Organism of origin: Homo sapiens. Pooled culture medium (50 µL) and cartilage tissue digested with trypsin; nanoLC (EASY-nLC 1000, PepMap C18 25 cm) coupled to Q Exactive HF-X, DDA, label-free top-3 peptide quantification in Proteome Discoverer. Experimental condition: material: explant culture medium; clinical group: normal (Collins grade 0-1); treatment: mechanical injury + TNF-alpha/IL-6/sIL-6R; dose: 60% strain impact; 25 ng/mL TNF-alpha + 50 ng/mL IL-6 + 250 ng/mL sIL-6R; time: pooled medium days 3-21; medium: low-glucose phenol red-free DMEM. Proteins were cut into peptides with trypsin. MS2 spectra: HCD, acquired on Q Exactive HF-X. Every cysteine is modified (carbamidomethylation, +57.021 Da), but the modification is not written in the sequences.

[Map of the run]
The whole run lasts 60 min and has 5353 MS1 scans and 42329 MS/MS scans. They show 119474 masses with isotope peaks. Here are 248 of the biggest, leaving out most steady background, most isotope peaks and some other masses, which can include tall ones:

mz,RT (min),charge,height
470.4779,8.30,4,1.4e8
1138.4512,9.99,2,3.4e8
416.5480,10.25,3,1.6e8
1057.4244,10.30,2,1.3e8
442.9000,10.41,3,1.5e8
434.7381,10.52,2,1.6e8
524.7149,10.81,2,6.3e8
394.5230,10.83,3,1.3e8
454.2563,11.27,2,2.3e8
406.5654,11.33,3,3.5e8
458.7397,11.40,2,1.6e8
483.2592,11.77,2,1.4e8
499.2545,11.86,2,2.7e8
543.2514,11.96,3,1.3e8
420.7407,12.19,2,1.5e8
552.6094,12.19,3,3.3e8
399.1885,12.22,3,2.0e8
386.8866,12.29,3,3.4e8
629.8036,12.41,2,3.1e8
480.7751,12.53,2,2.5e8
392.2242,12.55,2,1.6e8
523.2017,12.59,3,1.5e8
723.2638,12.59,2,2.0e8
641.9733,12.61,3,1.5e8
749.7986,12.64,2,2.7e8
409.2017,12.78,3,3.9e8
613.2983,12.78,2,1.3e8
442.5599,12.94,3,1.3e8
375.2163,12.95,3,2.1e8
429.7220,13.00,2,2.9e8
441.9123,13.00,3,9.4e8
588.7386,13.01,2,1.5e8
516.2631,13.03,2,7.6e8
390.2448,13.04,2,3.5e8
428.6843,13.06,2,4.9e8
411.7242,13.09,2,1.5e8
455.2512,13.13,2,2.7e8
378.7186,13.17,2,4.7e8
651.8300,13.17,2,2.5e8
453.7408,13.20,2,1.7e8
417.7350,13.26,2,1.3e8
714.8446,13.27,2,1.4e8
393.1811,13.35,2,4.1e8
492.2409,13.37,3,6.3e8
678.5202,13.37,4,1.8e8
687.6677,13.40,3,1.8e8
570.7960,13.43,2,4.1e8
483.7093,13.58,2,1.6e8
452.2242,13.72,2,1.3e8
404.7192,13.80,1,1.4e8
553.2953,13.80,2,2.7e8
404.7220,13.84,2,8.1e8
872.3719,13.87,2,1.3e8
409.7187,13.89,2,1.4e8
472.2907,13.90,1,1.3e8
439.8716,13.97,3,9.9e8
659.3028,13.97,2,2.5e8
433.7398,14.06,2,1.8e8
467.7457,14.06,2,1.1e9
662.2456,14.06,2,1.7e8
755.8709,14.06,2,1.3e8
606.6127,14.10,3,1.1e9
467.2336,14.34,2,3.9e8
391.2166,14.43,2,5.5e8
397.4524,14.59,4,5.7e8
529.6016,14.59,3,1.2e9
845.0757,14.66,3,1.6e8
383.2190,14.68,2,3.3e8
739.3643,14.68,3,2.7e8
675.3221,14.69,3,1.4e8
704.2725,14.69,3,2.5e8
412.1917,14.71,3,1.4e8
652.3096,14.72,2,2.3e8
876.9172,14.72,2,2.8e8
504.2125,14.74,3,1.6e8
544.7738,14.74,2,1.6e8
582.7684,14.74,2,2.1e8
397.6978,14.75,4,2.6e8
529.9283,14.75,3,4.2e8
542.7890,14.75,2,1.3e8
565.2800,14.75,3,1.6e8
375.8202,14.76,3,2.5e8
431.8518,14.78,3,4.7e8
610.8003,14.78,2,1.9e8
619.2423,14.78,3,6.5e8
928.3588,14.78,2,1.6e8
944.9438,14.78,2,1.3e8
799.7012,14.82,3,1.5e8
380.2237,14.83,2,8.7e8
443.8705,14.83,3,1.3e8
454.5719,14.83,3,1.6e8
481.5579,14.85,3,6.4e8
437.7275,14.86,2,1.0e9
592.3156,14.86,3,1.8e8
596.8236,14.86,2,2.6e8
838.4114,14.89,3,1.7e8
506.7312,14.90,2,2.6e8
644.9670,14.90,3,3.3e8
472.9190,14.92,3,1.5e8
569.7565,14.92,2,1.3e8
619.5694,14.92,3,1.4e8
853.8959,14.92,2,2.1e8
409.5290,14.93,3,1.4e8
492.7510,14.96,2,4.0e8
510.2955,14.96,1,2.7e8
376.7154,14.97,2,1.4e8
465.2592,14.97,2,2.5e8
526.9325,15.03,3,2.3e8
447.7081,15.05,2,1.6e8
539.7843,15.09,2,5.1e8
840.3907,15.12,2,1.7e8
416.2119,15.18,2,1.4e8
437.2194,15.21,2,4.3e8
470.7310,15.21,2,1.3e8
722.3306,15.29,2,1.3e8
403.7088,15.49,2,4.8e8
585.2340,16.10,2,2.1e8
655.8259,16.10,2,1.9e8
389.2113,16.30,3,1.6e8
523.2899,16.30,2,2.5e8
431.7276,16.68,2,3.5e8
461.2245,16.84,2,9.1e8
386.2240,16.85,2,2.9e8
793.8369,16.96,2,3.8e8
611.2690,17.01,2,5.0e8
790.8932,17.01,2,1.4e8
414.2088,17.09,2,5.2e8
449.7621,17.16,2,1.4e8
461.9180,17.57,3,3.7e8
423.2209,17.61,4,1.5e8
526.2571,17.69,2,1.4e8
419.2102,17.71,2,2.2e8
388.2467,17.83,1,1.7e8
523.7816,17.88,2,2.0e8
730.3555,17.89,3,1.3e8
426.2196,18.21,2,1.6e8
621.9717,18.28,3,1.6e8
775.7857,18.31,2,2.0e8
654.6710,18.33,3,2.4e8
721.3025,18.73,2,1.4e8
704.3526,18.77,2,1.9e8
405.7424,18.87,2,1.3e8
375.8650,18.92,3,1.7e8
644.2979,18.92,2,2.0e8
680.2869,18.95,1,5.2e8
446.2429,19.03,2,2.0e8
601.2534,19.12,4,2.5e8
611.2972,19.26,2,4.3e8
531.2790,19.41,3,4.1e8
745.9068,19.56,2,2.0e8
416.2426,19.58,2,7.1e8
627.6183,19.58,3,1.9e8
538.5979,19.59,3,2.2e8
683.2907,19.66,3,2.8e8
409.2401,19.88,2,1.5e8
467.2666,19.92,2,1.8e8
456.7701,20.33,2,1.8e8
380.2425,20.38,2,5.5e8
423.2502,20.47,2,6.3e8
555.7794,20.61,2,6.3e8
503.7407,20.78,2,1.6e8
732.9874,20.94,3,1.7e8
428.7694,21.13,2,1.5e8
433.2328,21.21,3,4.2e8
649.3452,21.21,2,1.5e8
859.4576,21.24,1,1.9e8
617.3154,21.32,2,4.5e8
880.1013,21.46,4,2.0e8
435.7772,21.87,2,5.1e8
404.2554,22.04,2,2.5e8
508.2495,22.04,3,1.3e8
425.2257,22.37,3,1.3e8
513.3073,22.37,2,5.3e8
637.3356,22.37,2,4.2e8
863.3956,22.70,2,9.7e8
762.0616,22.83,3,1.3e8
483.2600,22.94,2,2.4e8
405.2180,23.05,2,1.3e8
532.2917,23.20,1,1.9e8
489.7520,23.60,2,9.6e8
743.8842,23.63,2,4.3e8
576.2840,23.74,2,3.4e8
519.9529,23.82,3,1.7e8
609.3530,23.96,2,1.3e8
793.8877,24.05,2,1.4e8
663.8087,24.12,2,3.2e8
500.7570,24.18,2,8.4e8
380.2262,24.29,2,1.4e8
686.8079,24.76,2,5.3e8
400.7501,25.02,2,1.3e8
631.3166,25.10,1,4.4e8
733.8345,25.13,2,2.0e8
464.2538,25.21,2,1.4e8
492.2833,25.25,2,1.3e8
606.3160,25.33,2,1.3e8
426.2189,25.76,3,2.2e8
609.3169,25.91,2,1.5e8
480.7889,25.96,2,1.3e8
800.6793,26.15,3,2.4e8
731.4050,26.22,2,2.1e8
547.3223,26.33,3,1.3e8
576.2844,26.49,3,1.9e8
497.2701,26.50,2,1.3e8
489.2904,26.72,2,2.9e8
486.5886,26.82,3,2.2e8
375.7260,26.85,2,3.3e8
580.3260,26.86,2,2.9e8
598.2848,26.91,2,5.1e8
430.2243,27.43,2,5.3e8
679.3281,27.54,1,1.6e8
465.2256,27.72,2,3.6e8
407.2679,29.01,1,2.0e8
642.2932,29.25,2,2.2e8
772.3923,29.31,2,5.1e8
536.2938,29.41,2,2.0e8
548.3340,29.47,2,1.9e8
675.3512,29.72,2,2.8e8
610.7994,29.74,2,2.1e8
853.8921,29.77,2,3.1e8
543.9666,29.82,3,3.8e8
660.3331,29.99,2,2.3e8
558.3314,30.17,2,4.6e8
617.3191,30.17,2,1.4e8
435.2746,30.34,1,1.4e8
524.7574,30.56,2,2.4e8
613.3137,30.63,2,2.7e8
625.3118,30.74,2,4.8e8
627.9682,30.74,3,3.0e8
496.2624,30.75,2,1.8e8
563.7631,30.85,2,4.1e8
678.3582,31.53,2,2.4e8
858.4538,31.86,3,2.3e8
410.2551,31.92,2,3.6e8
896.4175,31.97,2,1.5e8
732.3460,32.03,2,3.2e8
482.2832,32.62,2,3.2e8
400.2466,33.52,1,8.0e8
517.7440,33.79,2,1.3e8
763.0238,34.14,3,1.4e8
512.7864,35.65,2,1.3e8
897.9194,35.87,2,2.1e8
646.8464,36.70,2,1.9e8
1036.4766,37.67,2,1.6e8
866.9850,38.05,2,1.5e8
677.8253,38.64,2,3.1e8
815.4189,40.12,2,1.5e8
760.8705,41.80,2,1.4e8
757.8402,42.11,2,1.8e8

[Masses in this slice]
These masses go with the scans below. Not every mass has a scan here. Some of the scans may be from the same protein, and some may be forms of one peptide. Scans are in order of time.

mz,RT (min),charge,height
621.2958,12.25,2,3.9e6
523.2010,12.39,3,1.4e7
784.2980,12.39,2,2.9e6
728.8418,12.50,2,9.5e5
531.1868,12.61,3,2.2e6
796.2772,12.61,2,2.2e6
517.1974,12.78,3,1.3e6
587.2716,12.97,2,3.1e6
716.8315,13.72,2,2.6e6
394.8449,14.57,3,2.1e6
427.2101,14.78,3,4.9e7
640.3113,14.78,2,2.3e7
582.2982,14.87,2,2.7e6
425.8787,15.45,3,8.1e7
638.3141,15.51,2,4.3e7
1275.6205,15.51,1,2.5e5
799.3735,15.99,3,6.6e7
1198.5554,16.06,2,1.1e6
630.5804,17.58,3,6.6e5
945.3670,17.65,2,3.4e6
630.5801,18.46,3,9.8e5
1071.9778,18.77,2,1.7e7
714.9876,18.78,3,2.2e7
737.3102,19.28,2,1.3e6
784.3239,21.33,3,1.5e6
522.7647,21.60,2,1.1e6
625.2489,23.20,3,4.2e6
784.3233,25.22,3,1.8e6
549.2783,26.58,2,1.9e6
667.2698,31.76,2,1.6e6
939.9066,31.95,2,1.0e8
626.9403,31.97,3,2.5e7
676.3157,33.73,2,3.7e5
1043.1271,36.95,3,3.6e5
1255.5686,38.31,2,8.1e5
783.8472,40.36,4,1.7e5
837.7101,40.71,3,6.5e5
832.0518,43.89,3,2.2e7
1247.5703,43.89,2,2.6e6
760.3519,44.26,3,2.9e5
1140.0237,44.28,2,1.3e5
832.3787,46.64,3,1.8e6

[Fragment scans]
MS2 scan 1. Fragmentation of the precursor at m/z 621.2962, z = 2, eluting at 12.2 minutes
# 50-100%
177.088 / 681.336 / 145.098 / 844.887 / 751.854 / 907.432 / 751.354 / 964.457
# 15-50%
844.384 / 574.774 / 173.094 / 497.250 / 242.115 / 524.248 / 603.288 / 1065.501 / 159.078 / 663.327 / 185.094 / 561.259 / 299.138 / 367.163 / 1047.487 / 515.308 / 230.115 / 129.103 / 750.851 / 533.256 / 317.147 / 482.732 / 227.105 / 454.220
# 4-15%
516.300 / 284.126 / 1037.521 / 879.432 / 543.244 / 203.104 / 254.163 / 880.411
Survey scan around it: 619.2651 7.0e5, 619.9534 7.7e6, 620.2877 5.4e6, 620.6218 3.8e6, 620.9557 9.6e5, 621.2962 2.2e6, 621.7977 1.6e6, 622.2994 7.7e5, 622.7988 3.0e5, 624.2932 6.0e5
Peak labels: 159.078 y2-H2O, 177.088 y2, 185.094 int(PS), 203.104 int(TT), 227.105 int(EP), 254.163 b2, 284.126 int(GEP), 317.147 y4-H2O, 454.220 b9++, 482.732 b10++, 497.250 b5, 524.248 b11-H2O++, 533.256 b11++, 543.244 y6-H2O, 561.259 y6, 574.774 b12-H2O++, 663.327 b7-H2O, 681.336 b7, 879.432 a9, 907.432 b9, 964.457 b10, 1047.487 b11-H2O, 1065.501 b11
Best candidate: RPGGEPSPEGTTG 99%

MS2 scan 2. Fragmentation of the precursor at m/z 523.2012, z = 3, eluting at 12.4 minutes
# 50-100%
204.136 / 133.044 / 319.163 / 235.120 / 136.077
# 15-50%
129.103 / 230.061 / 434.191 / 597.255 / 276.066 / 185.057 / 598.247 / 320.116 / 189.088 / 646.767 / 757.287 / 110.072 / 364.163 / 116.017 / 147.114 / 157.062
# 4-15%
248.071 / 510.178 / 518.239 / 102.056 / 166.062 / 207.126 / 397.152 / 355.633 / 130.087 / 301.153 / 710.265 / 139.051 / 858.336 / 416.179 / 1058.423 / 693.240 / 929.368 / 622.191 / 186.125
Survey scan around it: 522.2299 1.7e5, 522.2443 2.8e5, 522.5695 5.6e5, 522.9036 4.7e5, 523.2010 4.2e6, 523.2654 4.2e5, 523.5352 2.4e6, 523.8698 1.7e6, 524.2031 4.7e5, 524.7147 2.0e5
Peak labels: 102.056 imm E, 110.072 imm H, 129.103 y1-H2O, 130.087 y1-NH3, 133.044 a1, 136.077 imm Y, 147.114 y1, 186.125 y2-H2O, 204.136 y2, 207.126 int(PH-CO), 235.120 int(PH), 248.071 a2, 276.066 b2, 301.153 y3-H2O, 319.163 y3, 320.116 b5++, 355.633 b6++, 364.163 int(PHE), 397.152 b7-H2O++, 416.179 y4-H2O, 434.191 y4, 510.178 b4, 597.255 y5, 598.247 y10++, 646.767 y11++, 710.265 b6, 757.287 y6, 858.336 y7, 929.368 y8, 1058.423 y9
Best candidate: CDPHEATCYDDGK 99%

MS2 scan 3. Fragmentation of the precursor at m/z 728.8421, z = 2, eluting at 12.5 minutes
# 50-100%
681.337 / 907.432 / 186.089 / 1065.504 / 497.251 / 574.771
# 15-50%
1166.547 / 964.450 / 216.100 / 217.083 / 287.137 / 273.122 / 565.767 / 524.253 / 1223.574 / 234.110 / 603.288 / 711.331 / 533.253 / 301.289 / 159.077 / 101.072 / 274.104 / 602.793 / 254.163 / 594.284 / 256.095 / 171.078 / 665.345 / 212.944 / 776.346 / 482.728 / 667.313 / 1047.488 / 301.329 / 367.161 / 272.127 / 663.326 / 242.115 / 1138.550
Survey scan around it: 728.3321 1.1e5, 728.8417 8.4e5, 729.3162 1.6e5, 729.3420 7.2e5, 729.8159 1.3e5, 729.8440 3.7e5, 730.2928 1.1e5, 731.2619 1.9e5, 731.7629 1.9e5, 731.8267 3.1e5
Relative to scan 1, this peptide measures about 215.09 Da heavier. The peaks in common include that scan's b2, b5, b7, b9, b10, b10++, b11 and b11++. Moved by the same mass: scan 1's y6 to 776.346 (y8 here).
Peak labels: 101.072 imm Q, 159.077 int(GT), 186.089 int(GQ), 216.100 y2-H2O, 217.083 y2-NH3, 234.110 y2, 254.163 b2, 273.122 y3-H2O, 274.104 y3-NH3, 287.137 int(TGQ), 482.728 b10++, 497.251 b5, 524.253 b11-H2O++, 533.253 b11++, 574.771 b12-H2O++, 603.288 b13-H2O++, 663.326 b7-H2O, 667.313 b14-H2O++, 681.337 b7, 776.346 y8, 907.432 b9, 964.450 b10, 1047.488 b11-H2O, 1065.504 b11, 1138.550 a12, 1166.547 b12, 1223.574 b13
Best candidate: RPGGEPSPEGTTGQS 99%

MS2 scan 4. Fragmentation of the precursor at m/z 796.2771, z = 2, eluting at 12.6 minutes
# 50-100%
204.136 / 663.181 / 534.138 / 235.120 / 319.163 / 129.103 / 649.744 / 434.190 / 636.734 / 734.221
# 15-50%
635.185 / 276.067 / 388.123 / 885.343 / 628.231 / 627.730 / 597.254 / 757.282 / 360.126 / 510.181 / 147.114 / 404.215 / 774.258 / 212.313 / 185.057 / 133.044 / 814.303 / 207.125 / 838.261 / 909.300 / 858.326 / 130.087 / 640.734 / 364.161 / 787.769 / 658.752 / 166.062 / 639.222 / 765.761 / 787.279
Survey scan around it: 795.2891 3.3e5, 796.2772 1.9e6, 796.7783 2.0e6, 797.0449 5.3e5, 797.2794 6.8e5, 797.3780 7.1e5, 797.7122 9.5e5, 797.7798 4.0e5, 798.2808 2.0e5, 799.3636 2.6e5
Against scan 2, this peptide measures about 23.96 Da heavier. Recurring here: scan 2's b4, y1, y2, y3, y4, y5, y6 and y7. Shifted by that mass, divided by the ion's charge: scan 2's b6 to 734.221, y11++ to 658.752.
Peak labels: 129.103 y1-H2O, 130.087 y1-NH3, 133.044 a1, 147.114 y1, 204.136 y2, 207.125 int(PH-CO), 235.120 int(PH), 276.067 b2, 319.163 y3, 388.123 int(PHE[Cation:Al]), 434.190 y4, 510.181 b4, 597.254 y5, 635.185 a5, 649.744 y11-H2O++, 658.752 y11++, 663.181 b5, 734.221 b6, 757.282 y6, 787.279 p-H2O++, 787.769 p-NH3++, 858.326 y7
Best candidate: CDPHEATCYDDGK + an aluminium ion in place of three protons (+23.958 Da) (site open) 90%

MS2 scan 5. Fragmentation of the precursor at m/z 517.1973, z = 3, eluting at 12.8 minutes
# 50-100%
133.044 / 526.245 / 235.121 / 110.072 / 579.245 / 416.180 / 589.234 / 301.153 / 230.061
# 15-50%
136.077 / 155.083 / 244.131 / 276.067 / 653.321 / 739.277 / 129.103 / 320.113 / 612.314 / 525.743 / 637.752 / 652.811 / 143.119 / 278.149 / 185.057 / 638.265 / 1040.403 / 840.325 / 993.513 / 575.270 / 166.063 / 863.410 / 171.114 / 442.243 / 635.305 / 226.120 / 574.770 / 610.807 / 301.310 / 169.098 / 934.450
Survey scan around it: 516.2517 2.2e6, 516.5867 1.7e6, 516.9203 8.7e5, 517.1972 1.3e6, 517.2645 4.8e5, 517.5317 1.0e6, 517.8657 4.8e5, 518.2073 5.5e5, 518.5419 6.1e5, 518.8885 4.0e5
Compared with scan 2, the neutral mass is about 18.01 Da lighter. The peaks in common include scan 2's b2 and b5++. Moved by the same mass: scan 2's y3 to 301.153, y4 to 416.180, y5 to 579.245, y6 to 739.277, y7 to 840.325.
Peak labels: 110.072 imm H, 129.103 y1-H2O, 133.044 a1, 136.077 imm Y, 235.121 int(PH), 276.067 b2, 301.153 y3, 320.113 b5++, 416.180 y4, 579.245 y5, 589.234 y10++, 739.277 y6, 840.325 y7, 1040.403 y9
Best candidate: CDPHEATCYDD[Dehydrated]GK 80%

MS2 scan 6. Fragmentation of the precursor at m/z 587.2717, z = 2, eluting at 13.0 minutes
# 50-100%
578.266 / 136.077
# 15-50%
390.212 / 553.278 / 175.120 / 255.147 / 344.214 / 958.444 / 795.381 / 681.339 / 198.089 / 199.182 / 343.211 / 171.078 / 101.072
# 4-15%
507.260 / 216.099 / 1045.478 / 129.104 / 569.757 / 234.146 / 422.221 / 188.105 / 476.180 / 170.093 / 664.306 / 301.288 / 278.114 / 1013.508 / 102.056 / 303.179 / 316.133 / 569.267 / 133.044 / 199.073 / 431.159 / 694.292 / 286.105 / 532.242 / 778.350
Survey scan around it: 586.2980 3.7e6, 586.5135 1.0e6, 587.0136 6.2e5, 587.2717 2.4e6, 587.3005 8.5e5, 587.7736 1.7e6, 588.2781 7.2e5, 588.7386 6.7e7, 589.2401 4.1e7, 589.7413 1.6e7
Peak labels: 101.072 a1, 136.077 imm Y, 175.120 y1, 188.105 a2, 198.089 b2-H2O, 199.073 b2-NH3, 216.099 b2, 278.114 int(YN), 303.179 y2, 390.212 y3, 476.180 b4-NH3, 553.278 y4, 578.266 p-H2O++, 664.306 y5-NH3, 681.339 y5, 778.350 y6-NH3, 795.381 y6, 958.444 y7, 1045.478 y8
Best candidate: QSYNQYSQR 99%

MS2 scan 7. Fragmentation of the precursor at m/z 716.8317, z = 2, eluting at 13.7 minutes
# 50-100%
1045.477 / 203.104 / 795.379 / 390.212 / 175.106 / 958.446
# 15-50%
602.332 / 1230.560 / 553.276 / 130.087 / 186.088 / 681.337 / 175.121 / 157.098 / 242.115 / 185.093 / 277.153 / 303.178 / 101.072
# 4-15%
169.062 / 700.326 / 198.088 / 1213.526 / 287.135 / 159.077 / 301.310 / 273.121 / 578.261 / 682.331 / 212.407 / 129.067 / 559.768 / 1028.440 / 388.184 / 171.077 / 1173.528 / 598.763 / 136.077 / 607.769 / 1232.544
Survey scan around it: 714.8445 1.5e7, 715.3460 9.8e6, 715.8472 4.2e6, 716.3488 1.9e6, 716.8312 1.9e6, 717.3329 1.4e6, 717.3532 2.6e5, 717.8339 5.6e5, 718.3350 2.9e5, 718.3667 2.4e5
Relative to scan 6, the neutral mass is about 259.12 Da heavier. The peaks in common include that scan's y1, y2, y3, y4, y5, y6, y7 and y8.
Peak labels: 101.072 imm Q, 136.077 imm Y, 159.077 int(TG), 175.106 a2, 175.121 y1, 185.093 b2-H2O, 186.088 int(GQ), 203.104 b2, 242.115 b3-H2O, 273.121 int(GQS), 287.135 int(TGQ), 303.178 y2, 388.184 b4, 390.212 y3, 553.276 y4, 578.261 y9-H2O++, 681.337 y5, 795.379 y6, 958.446 y7, 1045.477 y8, 1173.528 y9, 1213.526 y10-NH3, 1230.560 y10
Best candidate: TTGQSYNQYSQR 99%

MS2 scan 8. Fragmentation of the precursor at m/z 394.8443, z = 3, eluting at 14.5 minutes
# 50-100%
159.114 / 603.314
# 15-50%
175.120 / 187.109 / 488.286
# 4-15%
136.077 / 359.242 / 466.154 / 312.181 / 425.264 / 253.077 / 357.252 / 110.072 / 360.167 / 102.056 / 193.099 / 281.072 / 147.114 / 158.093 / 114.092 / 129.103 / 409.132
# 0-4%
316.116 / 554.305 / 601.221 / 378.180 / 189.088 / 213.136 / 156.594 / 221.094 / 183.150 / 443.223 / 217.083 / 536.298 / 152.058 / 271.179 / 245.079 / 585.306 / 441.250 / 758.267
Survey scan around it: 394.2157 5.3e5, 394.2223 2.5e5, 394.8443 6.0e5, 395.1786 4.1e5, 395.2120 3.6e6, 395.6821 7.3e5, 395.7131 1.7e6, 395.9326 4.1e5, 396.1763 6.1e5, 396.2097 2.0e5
Peak labels: 102.056 imm E, 110.072 imm H, 136.077 imm Y, 156.594 y2++, 158.093 y1-NH3, 175.120 y1, 213.136 y3++, 312.181 y2, 409.132 b3, 425.264 y3, 443.223 y7++, 466.154 b4, 536.298 y4-H2O, 554.305 y4, 758.267 b6
Best candidate: CHQ[Ammonia-loss]GYELHR 75%

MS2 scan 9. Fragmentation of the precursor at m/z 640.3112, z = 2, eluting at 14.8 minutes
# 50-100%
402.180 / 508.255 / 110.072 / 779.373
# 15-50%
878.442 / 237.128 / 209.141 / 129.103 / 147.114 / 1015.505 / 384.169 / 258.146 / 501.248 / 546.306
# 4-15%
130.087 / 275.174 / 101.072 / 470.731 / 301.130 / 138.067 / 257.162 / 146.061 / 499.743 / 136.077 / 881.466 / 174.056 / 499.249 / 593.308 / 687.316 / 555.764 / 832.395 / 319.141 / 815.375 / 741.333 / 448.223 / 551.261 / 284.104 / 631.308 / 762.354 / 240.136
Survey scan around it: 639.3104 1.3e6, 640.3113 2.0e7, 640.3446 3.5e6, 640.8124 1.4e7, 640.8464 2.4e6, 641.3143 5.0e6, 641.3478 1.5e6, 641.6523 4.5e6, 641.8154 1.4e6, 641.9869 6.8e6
Peak labels: 101.072 imm Q, 110.072 imm H, 129.103 y1-H2O, 130.087 y1-NH3, 136.077 imm Y, 147.114 y1, 237.128 a2, 257.162 y2-H2O, 258.146 y2-NH3, 275.174 y2, 301.130 int(YH), 319.141 int(QW[Trp->Kynurenin]), 384.169 b3-H2O, 402.180 b3, 448.223 y3-NH3, 499.249 y8-H2O++, 499.743 y8-NH3++, 501.248 b4, 508.255 y8++, 593.308 y4, 631.308 p-H2O++, 687.316 b6, 779.373 y6, 815.375 b7, 878.442 y7, 1015.505 y8
Best candidate: TYHVGEQW[Trp->Kynurenin]QK 90%

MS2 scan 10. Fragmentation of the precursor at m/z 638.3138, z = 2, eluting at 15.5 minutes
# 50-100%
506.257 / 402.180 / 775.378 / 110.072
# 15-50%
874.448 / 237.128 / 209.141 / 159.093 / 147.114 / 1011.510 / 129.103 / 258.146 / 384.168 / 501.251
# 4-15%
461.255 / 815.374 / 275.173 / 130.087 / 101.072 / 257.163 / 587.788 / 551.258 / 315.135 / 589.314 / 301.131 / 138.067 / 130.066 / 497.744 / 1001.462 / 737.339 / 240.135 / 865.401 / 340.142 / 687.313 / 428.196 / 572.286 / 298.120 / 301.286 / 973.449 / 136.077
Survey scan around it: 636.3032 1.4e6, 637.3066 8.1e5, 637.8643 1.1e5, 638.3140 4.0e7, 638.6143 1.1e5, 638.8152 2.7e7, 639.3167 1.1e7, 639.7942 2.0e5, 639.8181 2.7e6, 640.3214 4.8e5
Compared with scan 9, the neutral mass is about 3.99 Da lighter. Recurring here: scan 9's b3, b4, b6, b7, y1 and y2. Moved by the same mass, divided by the ion's charge: scan 9's y4 to 589.314, y6 to 775.378, y7 to 874.448, y8 to 1011.510, y8++ to 506.257.
Peak labels: 101.072 imm Q, 110.072 imm H, 129.103 y1-H2O, 130.087 y1-NH3, 136.077 imm Y, 147.114 y1, 159.093 imm W, 237.128 a2, 257.163 y2-H2O, 258.146 y2-NH3, 275.173 y2, 301.131 int(YH), 384.168 b3-H2O, 402.180 b3, 461.255 y3, 497.744 y8-NH3++, 501.251 b4, 506.257 y8++, 572.286 y4-NH3, 587.788 y9++, 589.314 y4, 687.313 b6, 775.378 y6, 815.374 b7, 874.448 y7, 1001.462 b8, 1011.510 y8
Best candidate: TYHVGEQWQK 99%

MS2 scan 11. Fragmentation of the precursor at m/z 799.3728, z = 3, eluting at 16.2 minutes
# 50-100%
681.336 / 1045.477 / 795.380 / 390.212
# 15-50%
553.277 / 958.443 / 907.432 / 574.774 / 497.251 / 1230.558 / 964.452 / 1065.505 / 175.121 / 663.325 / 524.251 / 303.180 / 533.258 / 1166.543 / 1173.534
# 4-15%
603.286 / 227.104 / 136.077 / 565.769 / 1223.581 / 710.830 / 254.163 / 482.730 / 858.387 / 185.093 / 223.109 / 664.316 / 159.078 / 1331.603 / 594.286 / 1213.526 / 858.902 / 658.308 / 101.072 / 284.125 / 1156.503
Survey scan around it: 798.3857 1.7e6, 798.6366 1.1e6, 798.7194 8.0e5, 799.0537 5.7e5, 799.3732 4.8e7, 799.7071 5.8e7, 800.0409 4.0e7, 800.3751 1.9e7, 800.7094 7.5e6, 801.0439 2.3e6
Against scan 3, the neutral mass is about 939.43 Da heavier. Shared peaks include scan 3's b7, b9, b10, b10++, b11, b11++, b12 and b13. Shifted by that mass: that scan's y2 to 1173.534 (y9 here).
Peak labels: 101.072 imm Q, 136.077 imm Y, 159.078 int(GT), 175.121 y1, 185.093 int(PS), 227.104 int(EP), 254.163 b2, 284.125 int(GEP), 303.180 y2, 390.212 y3, 482.730 b10++, 497.251 b5, 524.251 b11-H2O++, 533.258 b11++, 553.277 y4, 574.774 b12-H2O++, 603.286 b13-H2O++, 663.325 b7-H2O, 664.316 b7-NH3, 681.336 b7, 710.830 b15-H2O++, 795.380 y6, 858.387 b17++, 907.432 b9, 958.443 y7, 964.452 b10, 1045.477 y8, 1065.505 b11, 1156.503 y9-NH3, 1166.543 b12, 1173.534 y9, 1213.526 y10-NH3, 1223.581 b13, 1230.558 y10, 1331.603 y11
Best candidate: RPGGEPSPEGTTGQSYNQYSQR 99%

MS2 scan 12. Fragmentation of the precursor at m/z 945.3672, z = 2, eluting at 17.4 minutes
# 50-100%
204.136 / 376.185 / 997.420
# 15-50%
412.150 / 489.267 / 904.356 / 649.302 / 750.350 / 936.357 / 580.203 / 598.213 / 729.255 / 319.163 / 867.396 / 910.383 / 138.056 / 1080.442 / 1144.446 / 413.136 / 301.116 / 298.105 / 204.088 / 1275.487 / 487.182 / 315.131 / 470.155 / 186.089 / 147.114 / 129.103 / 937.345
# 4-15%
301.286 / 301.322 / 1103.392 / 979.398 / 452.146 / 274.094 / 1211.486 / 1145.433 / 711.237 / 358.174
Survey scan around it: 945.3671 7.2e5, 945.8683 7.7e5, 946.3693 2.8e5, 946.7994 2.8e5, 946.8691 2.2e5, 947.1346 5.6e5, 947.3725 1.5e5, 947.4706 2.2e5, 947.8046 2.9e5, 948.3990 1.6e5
Peak labels: 129.103 y1-H2O, 147.114 y1, 186.089 b2, 204.136 y2, 298.105 b3-NH3, 301.116 int(N[Deamidated]GQ), 315.131 b3, 319.163 y3, 358.174 y4-H2O, 376.185 y4, 412.150 b4-H2O, 413.136 b4-NH3, 470.155 b5-NH3, 487.182 b5, 489.267 y5, 598.213 b6-NH3, 649.302 y6, 729.255 b7-NH3, 750.350 y7, 910.383 y8, 936.357 p-H2O++, 979.398 y9-H2O, 997.420 y9, 1144.446 y10, 1211.486 y11-CH4SO, 1275.487 y11
Best candidate: QGEN[Deamidated]GQMM[Oxidation]SCTCLGN[Deamidated]GK 99%

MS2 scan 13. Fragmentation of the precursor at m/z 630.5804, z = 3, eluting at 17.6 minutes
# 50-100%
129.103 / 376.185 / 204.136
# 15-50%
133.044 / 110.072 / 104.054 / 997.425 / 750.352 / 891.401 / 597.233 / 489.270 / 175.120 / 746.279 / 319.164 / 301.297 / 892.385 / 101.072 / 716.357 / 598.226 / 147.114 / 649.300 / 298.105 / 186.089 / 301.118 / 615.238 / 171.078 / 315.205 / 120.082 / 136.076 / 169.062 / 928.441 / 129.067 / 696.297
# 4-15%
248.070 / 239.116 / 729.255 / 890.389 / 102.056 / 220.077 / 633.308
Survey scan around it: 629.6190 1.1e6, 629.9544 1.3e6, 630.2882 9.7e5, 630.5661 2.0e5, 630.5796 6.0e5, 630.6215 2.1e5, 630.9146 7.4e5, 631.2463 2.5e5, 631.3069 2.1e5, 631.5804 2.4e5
The same neutral mass as scan 12, in a different charge state and at about the same time. The peaks in common include scan 12's b2, y1, y2, y3, y4, y5, y6 and y7.
Peak labels: 101.072 a1, 102.056 imm E, 104.054 imm M, 129.103 y1-H2O, 133.044 imm C(cam), 147.114 y1, 169.062 b2-NH3, 186.089 b2, 204.136 y2, 220.077 int(SC-CO), 248.070 int(SC), 298.105 b3-NH3, 301.118 int(N[Deamidated]GQ), 319.164 y3, 376.185 y4, 489.270 y5, 597.233 b6-H2O, 615.238 b6, 649.300 y6, 729.255 b7-NH3, 746.279 b7, 750.352 y7
Best candidate: QGEN[Deamidated]GQMM[Oxidation]SCTCLGN[Deamidated]GK 90%

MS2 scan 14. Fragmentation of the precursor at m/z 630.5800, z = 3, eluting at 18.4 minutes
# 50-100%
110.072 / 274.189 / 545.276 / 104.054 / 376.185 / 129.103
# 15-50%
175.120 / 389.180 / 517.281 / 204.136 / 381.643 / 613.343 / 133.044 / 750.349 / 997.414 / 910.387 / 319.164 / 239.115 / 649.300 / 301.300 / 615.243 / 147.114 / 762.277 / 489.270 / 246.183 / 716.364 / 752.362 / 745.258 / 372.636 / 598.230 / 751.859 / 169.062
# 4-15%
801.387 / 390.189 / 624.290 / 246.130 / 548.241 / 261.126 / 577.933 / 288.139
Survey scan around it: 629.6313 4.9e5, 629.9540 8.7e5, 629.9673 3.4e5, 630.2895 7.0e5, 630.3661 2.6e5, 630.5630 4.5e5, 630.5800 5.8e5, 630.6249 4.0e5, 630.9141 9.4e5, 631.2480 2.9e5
Same precursor as scan 13. A modification may sit on another residue here, which would move the fragments between the two sites. The peaks in common include that scan's b6, y1, y2, y3, y4, y5, y6 and y7.
Peak labels: 104.054 imm M, 129.103 y1-H2O, 133.044 imm C(cam), 147.114 y1, 169.062 b2-NH3, 204.136 y2, 319.164 y3, 376.185 y4, 489.270 y5, 615.243 b6, 649.300 y6, 745.258 b7-NH3, 750.349 y7, 762.277 b7, 910.387 y8, 997.414 y9
Best candidate: QGEN[Deamidated]GQM[Oxidation]MSCTCLGN[Deamidated]GK 85%

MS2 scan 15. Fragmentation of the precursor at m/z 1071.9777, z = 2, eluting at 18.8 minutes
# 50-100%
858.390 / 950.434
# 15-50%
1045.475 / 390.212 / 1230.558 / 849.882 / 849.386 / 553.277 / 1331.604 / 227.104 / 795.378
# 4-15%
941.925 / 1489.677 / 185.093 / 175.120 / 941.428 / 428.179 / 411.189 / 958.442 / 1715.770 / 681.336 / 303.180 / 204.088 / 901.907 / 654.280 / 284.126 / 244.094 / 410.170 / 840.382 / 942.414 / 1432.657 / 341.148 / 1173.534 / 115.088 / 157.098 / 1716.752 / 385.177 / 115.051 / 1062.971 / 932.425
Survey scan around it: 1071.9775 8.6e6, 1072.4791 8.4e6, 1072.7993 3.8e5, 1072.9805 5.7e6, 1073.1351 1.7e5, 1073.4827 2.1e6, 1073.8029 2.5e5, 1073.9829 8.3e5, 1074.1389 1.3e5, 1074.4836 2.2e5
Relative to scan 11, the neutral mass is about 253.16 Da lighter. The peaks in common include that scan's y3, y4, y6, y7, y8, y9, y10 and y11. Shifted by that mass: scan 11's b5 to 244.094 (b3 here), b7 to 428.179 (b5 here), b9 to 654.280 (b7 here).
Peak labels: 115.051 b2, 157.098 int(PS-CO), 175.120 y1, 185.093 int(PS), 227.104 int(EP), 244.094 b3, 284.126 int(GEP), 303.180 y2, 341.148 b4, 385.177 int(PEGT), 390.212 y3, 410.170 b5-H2O, 411.189 int(EPSP), 428.179 b5, 553.277 y4, 654.280 b7, 681.336 y5, 795.378 y6, 849.386 y15-H2O++, 849.882 y15-NH3++, 858.390 y15++, 901.907 y16++, 941.925 y17-NH3++, 950.434 y17++, 958.442 y7, 1045.475 y8, 1062.971 p-H2O++, 1173.534 y9, 1230.558 y10, 1331.604 y11, 1432.657 y12, 1489.677 y13, 1715.770 y15
Best candidate: GGEPSPEGTTGQSYNQYSQR 99%

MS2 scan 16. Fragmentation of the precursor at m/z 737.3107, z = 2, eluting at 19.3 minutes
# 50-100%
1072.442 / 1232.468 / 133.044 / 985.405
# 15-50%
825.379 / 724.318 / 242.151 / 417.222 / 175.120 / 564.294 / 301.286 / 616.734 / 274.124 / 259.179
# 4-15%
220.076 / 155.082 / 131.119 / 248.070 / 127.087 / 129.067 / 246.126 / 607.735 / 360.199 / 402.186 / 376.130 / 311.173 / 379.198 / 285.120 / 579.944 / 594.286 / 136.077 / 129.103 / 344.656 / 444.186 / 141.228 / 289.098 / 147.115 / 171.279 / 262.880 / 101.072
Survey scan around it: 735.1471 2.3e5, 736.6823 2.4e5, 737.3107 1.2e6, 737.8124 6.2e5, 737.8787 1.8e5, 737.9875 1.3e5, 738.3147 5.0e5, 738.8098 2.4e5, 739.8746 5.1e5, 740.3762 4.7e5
Peak labels: 101.072 a2, 129.067 b2, 133.044 imm C(cam), 175.120 y1, 220.076 int(CS-CO), 242.151 b3, 246.126 int(IC-CO), 248.070 int(CS), 274.124 int(IC), 360.199 y3, 402.186 b4, 417.222 y4, 564.294 y5, 607.735 y10-H2O++, 616.734 y10++, 724.318 y6, 825.379 y7, 985.405 y8, 1072.442 y9, 1232.468 y10
Best candidate: GAICSCTCFGGQR 99%

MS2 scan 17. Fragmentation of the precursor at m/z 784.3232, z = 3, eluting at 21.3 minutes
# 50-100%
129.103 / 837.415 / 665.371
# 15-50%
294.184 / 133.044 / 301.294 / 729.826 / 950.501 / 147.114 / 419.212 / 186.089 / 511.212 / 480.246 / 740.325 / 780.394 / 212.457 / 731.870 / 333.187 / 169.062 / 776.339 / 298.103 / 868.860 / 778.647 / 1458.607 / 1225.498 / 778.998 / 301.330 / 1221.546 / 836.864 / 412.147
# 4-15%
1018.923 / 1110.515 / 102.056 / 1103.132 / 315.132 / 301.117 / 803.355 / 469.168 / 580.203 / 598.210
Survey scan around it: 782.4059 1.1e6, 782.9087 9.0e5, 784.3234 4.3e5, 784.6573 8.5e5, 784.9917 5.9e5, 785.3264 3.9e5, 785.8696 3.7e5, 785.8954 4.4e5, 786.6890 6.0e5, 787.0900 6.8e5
Relative to scan 12, the neutral mass is about 461.23 Da heavier. The peaks in common include that scan's b2, b3 and y1. Shifted by that mass: scan 12's y2 to 665.371 (y6 here), y3 to 780.394 (y7 here), y4 to 837.415 (y8 here), y5 to 950.501 (y9 here).
Peak labels: 102.056 imm E, 129.103 y1-H2O, 133.044 imm C(cam), 147.114 y1, 169.062 b2-NH3, 186.089 b2, 294.184 y2, 298.103 b3-NH3, 301.117 int(N[Deamidated]GQ), 315.132 b3, 333.187 y6++, 412.147 b4-H2O, 419.212 y8++, 469.168 b5-H2O, 480.246 y4, 598.210 b6-NH3, 665.371 y6, 729.826 y13++, 778.647 p-NH3+++, 780.394 y7, 836.864 y15-CH4SO++, 837.415 y8, 868.860 y15++, 950.501 y9, 1018.923 y18++
Best candidate: QGEN[Deamidated]GQMM[Oxidation]SCTCLGN[Deamidated]GKGEFK 80% / QGEN[Deamidated]GQM[Oxidation]MSCTCLGN[Deamidated]GKGEFK 15%
Localization is not certain.

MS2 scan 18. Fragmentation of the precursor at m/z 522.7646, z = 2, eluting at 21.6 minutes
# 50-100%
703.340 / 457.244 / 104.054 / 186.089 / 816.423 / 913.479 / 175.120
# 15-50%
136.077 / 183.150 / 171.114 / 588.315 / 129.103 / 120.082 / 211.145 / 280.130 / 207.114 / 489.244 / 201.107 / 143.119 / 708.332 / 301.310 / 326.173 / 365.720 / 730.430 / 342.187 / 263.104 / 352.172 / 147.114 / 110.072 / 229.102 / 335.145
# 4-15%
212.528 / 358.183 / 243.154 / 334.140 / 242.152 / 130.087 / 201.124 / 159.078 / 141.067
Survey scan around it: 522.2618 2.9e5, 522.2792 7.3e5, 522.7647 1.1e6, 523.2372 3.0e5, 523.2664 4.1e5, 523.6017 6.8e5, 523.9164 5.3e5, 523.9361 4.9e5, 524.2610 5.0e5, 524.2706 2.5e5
Peak labels: 104.054 imm M, 175.120 y1, 183.150 int(PL-CO), 201.107 a2, 211.145 int(PL), 229.102 b2, 326.173 int(PLD), 342.187 b3, 352.172 y6++, 457.244 y8++, 489.244 y4, 588.315 y5, 703.340 y6, 816.423 y7, 913.479 y8
Best candidate: MPLDVQADR 99%

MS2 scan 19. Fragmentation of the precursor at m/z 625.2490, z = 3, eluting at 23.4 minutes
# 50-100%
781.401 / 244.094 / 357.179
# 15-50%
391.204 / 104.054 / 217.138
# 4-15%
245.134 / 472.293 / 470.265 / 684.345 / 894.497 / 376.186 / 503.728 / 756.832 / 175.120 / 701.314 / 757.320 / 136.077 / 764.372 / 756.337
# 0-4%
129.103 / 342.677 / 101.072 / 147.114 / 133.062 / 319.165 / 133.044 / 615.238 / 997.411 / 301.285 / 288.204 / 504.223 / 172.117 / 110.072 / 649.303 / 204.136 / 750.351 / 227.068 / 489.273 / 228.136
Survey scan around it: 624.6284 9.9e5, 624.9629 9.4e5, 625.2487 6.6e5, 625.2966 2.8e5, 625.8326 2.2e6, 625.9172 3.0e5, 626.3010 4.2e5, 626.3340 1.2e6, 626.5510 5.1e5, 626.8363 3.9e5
Against scan 14, the neutral mass is about 15.99 Da lighter. The peaks in common include scan 14's y1, y2, y3, y4, y5, y6, y7 and y9.
Peak labels: 101.072 a1, 104.054 imm M, 129.103 y1-H2O, 133.044 imm C(cam), 147.114 y1, 204.136 y2, 319.165 y3, 376.186 y4, 489.273 y5, 615.238 b6, 649.303 y6, 750.351 y7, 997.411 y9
Best candidate: QGEN[Deamidated]GQMMSCTCLGN[Deamidated]GK 75%

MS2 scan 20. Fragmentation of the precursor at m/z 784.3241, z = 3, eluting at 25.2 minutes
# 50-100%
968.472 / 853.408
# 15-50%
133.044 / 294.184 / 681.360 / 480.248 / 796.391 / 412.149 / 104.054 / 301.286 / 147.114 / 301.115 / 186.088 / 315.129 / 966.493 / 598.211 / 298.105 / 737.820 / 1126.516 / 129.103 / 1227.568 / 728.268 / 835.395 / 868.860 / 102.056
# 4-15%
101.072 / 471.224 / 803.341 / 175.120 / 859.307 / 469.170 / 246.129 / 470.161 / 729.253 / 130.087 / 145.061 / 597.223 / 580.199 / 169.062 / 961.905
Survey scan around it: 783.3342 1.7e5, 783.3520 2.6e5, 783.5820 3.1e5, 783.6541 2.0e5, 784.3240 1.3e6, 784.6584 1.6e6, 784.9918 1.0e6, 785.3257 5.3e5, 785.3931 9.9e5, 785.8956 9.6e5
Peak labels: 101.072 a1, 102.056 imm E, 104.054 imm M, 129.103 y1-H2O, 130.087 y1-NH3, 133.044 imm C(cam), 147.114 y1, 169.062 b2-NH3, 186.088 b2, 294.184 y2, 298.105 b3-NH3, 301.115 int(N[Deamidated]GQ), 315.129 b3, 412.149 b4-H2O, 469.170 b5-H2O, 480.248 y4, 597.223 b6-H2O, 598.211 b6-NH3, 728.268 b7-H2O, 729.253 b7-NH3, 803.341 y14++, 868.860 y15++
Best candidate: QGEN[Deamidated]GQMM[Oxidation]SCTCLGN[Deamidated]GKGEFK 40% / QGENGQ[Deamidated]MM[Oxidation]SCTCLGN[Deamidated]GKGEFK 20%
Localization is not certain.

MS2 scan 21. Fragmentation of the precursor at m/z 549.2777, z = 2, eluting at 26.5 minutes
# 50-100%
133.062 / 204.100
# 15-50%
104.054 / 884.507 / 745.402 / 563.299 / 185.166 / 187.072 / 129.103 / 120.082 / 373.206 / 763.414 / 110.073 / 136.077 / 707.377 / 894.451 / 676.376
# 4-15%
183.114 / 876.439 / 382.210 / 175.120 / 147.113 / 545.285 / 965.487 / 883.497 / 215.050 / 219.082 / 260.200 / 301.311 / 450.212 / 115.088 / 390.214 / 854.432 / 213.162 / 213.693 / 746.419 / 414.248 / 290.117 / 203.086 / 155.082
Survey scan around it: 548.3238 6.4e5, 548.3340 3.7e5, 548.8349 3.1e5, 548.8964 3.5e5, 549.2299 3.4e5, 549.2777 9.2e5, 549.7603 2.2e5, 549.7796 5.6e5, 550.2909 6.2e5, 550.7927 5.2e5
Peak labels: 104.054 imm M, 110.073 imm H, 133.062 y1, 155.082 int(GP), 187.072 y2-NH3, 203.086 int(MA), 204.100 y2, 219.082 int(SM), 290.117 int(SMA), 373.206 b8-H2O++, 382.210 b8++, 450.212 b5, 545.285 b6-H2O, 563.299 b6, 676.376 b7, 745.402 b8-H2O, 763.414 b8, 876.439 b9-H2O, 894.451 b9, 965.487 b10
Best candidate: HTGPGILSMAN 98%

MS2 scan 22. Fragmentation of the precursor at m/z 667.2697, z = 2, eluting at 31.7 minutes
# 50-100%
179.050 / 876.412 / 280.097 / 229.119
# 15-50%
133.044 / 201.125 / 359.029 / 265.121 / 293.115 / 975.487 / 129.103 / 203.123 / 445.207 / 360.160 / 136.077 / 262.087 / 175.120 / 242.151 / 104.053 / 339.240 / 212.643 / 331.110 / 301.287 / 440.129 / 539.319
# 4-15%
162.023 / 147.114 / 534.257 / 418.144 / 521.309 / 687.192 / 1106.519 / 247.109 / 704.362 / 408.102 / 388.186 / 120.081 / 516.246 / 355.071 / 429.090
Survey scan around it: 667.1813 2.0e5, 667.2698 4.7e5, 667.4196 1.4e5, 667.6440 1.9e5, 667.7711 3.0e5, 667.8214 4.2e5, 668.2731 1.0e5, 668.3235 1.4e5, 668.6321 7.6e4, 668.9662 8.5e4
Peak labels: 133.044 imm C(cam), 136.077 imm Y, 179.050 y1, 242.151 int(LGA), 262.087 y2-H2O, 265.121 a2, 280.097 y2, 293.115 b2, 388.186 b3-H2O, 408.102 int(CSC), 440.129 y3, 445.207 b4-H2O, 516.246 b5-H2O, 534.257 b5, 687.192 y5
Best candidate: EYLGAICSCTC 99%

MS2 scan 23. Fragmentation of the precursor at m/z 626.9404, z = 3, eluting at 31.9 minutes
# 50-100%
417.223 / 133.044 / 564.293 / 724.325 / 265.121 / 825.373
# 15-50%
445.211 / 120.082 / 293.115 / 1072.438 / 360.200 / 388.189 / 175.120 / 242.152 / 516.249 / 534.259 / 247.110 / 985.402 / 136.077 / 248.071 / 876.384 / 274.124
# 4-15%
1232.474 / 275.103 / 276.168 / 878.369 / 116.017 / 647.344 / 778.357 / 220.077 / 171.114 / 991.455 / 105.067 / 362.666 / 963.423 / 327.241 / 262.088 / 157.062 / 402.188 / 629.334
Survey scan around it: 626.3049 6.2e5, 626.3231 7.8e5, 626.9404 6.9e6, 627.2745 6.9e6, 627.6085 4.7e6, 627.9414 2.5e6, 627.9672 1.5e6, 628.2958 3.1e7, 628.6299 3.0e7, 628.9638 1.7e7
Compared with scan 16, this peptide measures about 405.19 Da heavier. The peaks in common include scan 16's y3, y4, y5, y6, y7, y8, y9 and y10. Shifted by that mass: that scan's b2 to 534.259 (b5 here), b3 to 647.344 (b6 here).
Peak labels: 120.082 imm F, 133.044 imm C(cam), 136.077 imm Y, 171.114 int(LG), 175.120 y1, 220.077 int(CS-CO), 242.152 int(LGA), 248.071 int(CS), 262.088 int(CT), 265.121 a2, 274.124 int(IC), 275.103 b2-H2O, 293.115 b2, 360.200 y3, 362.666 y6++, 388.189 b3-H2O, 417.223 y4, 445.211 b4-H2O, 516.249 b5-H2O, 534.259 b5, 564.293 y5, 629.334 b6-H2O, 647.344 b6, 724.325 y6, 825.373 y7, 985.402 y8, 1072.438 y9, 1232.474 y10
Best candidate: EYLGAICSCTCFGGQR 99%

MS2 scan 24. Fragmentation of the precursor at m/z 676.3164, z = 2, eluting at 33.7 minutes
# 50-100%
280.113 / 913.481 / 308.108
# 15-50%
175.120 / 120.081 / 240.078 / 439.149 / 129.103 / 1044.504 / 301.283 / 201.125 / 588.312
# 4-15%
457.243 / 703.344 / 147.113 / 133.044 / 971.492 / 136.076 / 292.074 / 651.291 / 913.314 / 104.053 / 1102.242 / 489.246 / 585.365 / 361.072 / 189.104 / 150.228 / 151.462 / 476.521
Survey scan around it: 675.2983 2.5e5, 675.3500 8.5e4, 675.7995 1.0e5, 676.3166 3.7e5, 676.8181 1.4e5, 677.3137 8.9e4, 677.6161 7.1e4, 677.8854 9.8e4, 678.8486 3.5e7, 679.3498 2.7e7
Against scan 18, the neutral mass is about 307.10 Da heavier. Shared peaks include scan 18's y1, y4, y5, y6, y8 and y8++.
Peak labels: 104.053 imm M, 120.081 imm F, 133.044 a1, 175.120 y1, 280.113 a2, 308.108 b2, 439.149 b3, 457.243 y8++, 489.246 y4, 588.312 y5, 703.344 y6, 913.481 y8
Best candidate: CFMPLDVQADR 99%

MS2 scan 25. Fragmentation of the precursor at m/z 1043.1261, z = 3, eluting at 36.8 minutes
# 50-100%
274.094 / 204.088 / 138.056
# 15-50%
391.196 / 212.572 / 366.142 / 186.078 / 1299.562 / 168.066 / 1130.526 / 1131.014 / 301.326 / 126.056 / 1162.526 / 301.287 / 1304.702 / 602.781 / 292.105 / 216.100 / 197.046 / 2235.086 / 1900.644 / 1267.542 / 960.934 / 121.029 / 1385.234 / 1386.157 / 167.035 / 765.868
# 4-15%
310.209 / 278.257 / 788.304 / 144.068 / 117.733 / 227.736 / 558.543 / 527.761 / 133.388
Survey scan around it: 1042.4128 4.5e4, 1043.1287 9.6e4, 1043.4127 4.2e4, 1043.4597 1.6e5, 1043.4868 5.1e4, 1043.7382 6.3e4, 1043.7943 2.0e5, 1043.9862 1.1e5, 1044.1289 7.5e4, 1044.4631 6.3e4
Peak labels: 216.100 b2, 391.196 y3, 765.868 y13++, 1130.526 y19-CH4SO++, 1162.526 y19++, 1299.562 y21++
Best candidate: TNTNVNCPIECFM[Oxidation]PLDVQ[Deamidated]ADREDSRE 30% / TNTNVNCP[Oxidation]IECFMPLDVQ[Deamidated]ADREDSRE 15%
Localization is not certain.

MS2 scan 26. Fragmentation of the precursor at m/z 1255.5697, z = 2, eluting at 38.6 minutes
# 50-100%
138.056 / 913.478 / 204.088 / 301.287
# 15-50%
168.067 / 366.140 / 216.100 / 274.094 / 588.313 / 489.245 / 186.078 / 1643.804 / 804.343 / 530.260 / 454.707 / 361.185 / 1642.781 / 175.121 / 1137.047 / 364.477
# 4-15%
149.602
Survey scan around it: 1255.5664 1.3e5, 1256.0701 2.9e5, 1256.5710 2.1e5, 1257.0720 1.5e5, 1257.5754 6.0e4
Relative to scan 24, the neutral mass is about 1158.51 Da heavier. Shared peaks include that scan's y1, y4, y5 and y8.
Peak labels: 175.121 y1, 216.100 b2, 361.185 y3, 489.245 y4, 530.260 b5, 588.313 y5, 804.343 b7, 913.478 y8
Best candidate: TNTNVNCPIECFM[Oxidation]PLDVQADR 90%

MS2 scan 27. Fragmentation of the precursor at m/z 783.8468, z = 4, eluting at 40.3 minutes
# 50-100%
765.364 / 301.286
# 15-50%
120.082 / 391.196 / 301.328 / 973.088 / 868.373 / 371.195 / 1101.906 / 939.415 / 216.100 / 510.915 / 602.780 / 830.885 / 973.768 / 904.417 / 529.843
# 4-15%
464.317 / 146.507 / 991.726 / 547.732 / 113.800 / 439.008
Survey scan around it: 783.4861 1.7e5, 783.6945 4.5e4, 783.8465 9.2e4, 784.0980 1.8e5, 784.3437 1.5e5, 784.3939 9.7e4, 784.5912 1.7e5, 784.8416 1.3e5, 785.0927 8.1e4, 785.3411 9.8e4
Peak labels: 120.082 imm F, 216.100 b2, 391.196 y3, 602.780 y10++, 765.364 y13++, 830.885 y14++, 868.373 y21+++, 904.417 y15++, 939.415 y23+++, 973.088 y24+++
Best candidate: TNTNVNCPIECFMPLDVQADREDSRE with a sodium ion in place of a proton (+21.982 Da) (unlocalised) 40%

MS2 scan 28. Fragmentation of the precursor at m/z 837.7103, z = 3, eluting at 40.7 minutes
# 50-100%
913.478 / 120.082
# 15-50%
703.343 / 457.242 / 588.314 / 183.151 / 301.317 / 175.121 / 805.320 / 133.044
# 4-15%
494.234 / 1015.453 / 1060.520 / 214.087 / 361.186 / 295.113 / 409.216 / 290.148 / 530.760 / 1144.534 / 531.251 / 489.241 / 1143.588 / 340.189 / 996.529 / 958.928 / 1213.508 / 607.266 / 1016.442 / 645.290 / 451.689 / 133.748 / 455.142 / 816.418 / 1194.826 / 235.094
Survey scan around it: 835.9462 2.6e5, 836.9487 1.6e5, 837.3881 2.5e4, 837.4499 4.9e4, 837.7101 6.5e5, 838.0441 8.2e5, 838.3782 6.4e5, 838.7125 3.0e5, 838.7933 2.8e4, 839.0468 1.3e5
Relative to scan 26, the neutral mass is about 0.98 Da heavier. Recurring here: that scan's y1, y3, y4, y5 and y8. Moved by the same mass: that scan's b5 to 531.251, b7 to 805.320.
Peak labels: 120.082 imm F, 133.044 imm C(cam), 175.121 y1, 290.148 y2, 295.113 int(FM[Oxidation]), 340.189 int(PIE), 361.186 y3, 455.142 int(CFM[Oxidation]), 457.242 y8++, 489.241 y4, 530.760 y9++, 531.251 b5, 588.314 y5, 645.290 b6, 703.343 y6, 805.320 b7, 816.418 y7, 913.478 y8, 1015.453 b9, 1060.520 y9, 1143.588 y10-CH4SO
Best candidate: TN[Deamidated]TNVNCPIECFM[Oxidation]PLDVQADR 50% / TNTN[Deamidated]VNCPIECFM[Oxidation]PLDVQADR 30% / TNTNVN[Deamidated]CPIECFM[Oxidation]PLDVQADR 15%
Localization is not certain.

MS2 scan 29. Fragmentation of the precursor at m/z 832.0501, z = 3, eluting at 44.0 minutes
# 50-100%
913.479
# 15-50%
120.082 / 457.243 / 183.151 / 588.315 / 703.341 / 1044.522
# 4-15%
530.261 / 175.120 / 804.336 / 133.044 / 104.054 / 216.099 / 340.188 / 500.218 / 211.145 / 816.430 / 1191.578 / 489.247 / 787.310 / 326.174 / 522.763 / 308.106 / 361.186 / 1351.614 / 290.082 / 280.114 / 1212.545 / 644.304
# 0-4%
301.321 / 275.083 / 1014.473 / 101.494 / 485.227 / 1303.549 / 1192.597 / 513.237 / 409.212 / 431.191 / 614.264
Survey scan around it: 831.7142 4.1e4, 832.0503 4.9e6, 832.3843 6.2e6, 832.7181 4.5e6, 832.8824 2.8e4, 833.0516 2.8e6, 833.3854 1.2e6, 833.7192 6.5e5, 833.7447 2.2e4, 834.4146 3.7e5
Relative to scan 26, the neutral mass is about 16.00 Da lighter. Shared peaks include scan 26's b2, b5, b7, y1, y3, y4, y5 and y8.
Peak labels: 104.054 imm M, 120.082 imm F, 133.044 imm C(cam), 175.120 y1, 183.151 int(PI-CO), 211.145 int(PI), 216.099 b2, 275.083 int(NC), 280.114 int(CF-CO), 290.082 int(EC), 308.106 int(CF), 326.174 int(PLD), 340.188 int(PIE), 361.186 y3, 431.191 b4, 457.243 y8++, 489.247 y4, 500.218 int(CPIE), 513.237 b5-NH3, 522.763 y9++, 530.261 b5, 588.315 y5, 644.304 b6, 703.341 y6, 787.310 b7-NH3, 804.336 b7, 816.430 y7, 913.479 y8, 1014.473 b9, 1044.522 y9, 1303.549 b11, 1351.614 y11
Best candidate: TNTNVNCPIECFMPLDVQADR 99%

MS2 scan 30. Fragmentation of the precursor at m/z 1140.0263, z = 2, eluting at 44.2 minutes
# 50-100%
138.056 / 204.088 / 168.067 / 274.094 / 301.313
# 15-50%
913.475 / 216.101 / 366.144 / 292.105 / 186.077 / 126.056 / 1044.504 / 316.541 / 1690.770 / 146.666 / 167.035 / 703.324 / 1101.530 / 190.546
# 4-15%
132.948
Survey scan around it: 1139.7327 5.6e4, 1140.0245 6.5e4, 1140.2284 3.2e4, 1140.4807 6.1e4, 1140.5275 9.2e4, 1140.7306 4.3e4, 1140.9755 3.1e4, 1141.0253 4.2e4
Relative to scan 29, the neutral mass is about 215.09 Da lighter. Recurring here: scan 29's b2, y8 and y9.
Peak labels: 216.101 b2, 703.324 y6, 913.475 y8, 1044.504 y9, 1690.770 y14
Best candidate: TNVNCPIECFMPLDVQADR 90%

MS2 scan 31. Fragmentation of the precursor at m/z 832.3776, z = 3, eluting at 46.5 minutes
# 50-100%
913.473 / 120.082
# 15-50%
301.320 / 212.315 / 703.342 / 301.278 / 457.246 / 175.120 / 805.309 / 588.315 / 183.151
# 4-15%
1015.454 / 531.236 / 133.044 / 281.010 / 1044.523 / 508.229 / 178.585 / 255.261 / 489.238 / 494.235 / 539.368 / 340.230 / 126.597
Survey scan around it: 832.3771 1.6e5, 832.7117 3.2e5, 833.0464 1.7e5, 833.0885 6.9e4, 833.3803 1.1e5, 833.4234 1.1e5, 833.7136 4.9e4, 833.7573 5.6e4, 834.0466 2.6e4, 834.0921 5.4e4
Peak labels: 120.082 imm F, 133.044 imm C(cam), 175.120 y1, 457.246 y8++, 489.238 y4, 531.236 b5, 588.315 y5, 703.342 y6, 805.309 b7, 913.473 y8, 1015.454 b9, 1044.523 y9
Best candidate: TN[Deamidated]TNVNCPIECFMPLDVQADR 45% / TNTN[Deamidated]VNCPIECFMPLDVQADR 30% / TNTNVN[Deamidated]CPIECFMPLDVQADR 10%
Localization is not certain.

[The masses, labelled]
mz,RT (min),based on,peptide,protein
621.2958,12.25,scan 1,RPGGEPSPEGTTG,FN1
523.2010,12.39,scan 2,CDPHEATCYDDGK,FN1
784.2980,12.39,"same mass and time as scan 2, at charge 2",CDPHEATCYDDGK,FN1
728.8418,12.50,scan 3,RPGGEPSPEGTTGQS,FN1
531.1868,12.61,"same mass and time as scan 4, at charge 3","CDPHEATCYDDGK and an aluminium ion in place of three protons (+23.958 Da), position not fixed by the fragments",FN1
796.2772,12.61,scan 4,CDPHEATCYDDGK with an aluminium ion in place of three protons (+23.958 Da); the site is not settled,FN1
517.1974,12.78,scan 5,CDPHEATCYDD[Dehydrated]GK (uncertain),"FN1, if the peptide is right"
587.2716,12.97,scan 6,QSYNQYSQR,FN1
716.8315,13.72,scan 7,TTGQSYNQYSQR,FN1
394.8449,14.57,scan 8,CHQ[Ammonia-loss]GYELHR (uncertain),"EFEMP2, if the peptide is right"
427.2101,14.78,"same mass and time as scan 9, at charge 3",TYHVGEQW[Trp->Kynurenin]QK,FN1
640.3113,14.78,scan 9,TYHVGEQW[Trp->Kynurenin]QK,FN1
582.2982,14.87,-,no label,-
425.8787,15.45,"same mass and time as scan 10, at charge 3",TYHVGEQWQK,FN1
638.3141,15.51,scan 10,TYHVGEQWQK,FN1
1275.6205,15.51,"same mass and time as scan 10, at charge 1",TYHVGEQWQK,FN1
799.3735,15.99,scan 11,RPGGEPSPEGTTGQSYNQYSQR,FN1
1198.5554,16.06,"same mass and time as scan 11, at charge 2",RPGGEPSPEGTTGQSYNQYSQR,FN1
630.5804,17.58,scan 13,QGEN[Deamidated]GQMM[Oxidation]SCTCLGN[Deamidated]GK,FN1
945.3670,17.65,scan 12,QGEN[Deamidated]GQMM[Oxidation]SCTCLGN[Deamidated]GK,FN1
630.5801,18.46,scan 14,QGEN[Deamidated]GQM[Oxidation]MSCTCLGN[Deamidated]GK,FN1
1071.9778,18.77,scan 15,GGEPSPEGTTGQSYNQYSQR,FN1
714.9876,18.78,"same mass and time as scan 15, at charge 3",GGEPSPEGTTGQSYNQYSQR,FN1
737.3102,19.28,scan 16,GAICSCTCFGGQR,FN1
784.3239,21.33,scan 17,QGEN[Deamidated]GQMM[Oxidation]SCTCLGN[Deamidated]GKGEFK (site uncertain),FN1
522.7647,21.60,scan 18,MPLDVQADR,FN1
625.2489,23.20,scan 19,QGEN[Deamidated]GQMMSCTCLGN[Deamidated]GK (uncertain),"FN1, if the peptide is right"
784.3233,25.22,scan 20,QGEN[Deamidated]GQMM[Oxidation]SCTCLGN[Deamidated]GKGEFK (only a guess),"FN1, if the peptide is right"
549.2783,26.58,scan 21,HTGPGILSMAN,PPIA (or a close relative)
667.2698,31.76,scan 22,EYLGAICSCTC,FN1
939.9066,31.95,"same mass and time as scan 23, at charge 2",EYLGAICSCTCFGGQR,FN1
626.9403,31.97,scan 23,EYLGAICSCTCFGGQR,FN1
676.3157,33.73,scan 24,CFMPLDVQADR,FN1
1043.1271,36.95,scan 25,TNTNVNCPIECFM[Oxidation]PLDVQ[Deamidated]ADREDSRE (only a guess),"FN1, if the peptide is right"
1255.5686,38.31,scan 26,TNTNVNCPIECFM[Oxidation]PLDVQADR,FN1
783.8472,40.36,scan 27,"TNTNVNCPIECFMPLDVQADREDSRE plus a sodium ion in place of a proton (+21.982 Da), site not determined (only a guess)","FN1, if the peptide is right"
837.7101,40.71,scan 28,TN[Deamidated]TNVNCPIECFM[Oxidation]PLDVQADR (site uncertain),FN1
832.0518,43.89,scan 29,TNTNVNCPIECFMPLDVQADR,FN1
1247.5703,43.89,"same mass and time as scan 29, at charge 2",TNTNVNCPIECFMPLDVQADR,FN1
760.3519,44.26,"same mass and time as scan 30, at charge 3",TNVNCPIECFMPLDVQADR,FN1
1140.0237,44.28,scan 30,TNVNCPIECFMPLDVQADR,FN1
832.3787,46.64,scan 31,TN[Deamidated]TNVNCPIECFMPLDVQADR (site uncertain),FN1

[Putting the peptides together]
- Scans 1, 2, 3, 4, 6, 7, 9, 10, 11, 12, 13, 14, 15, 16, 17, 18, 22, 23, 24, 26, 28, 29, 30 and 31: 17 peptides of Fibronectin (FN1, P02751). These scans cover residues 2358-2417, 2426-2447 and 2452-2472 of its 2477 residues. Scans 5, 19, 20, 25 and 27 may belong here too.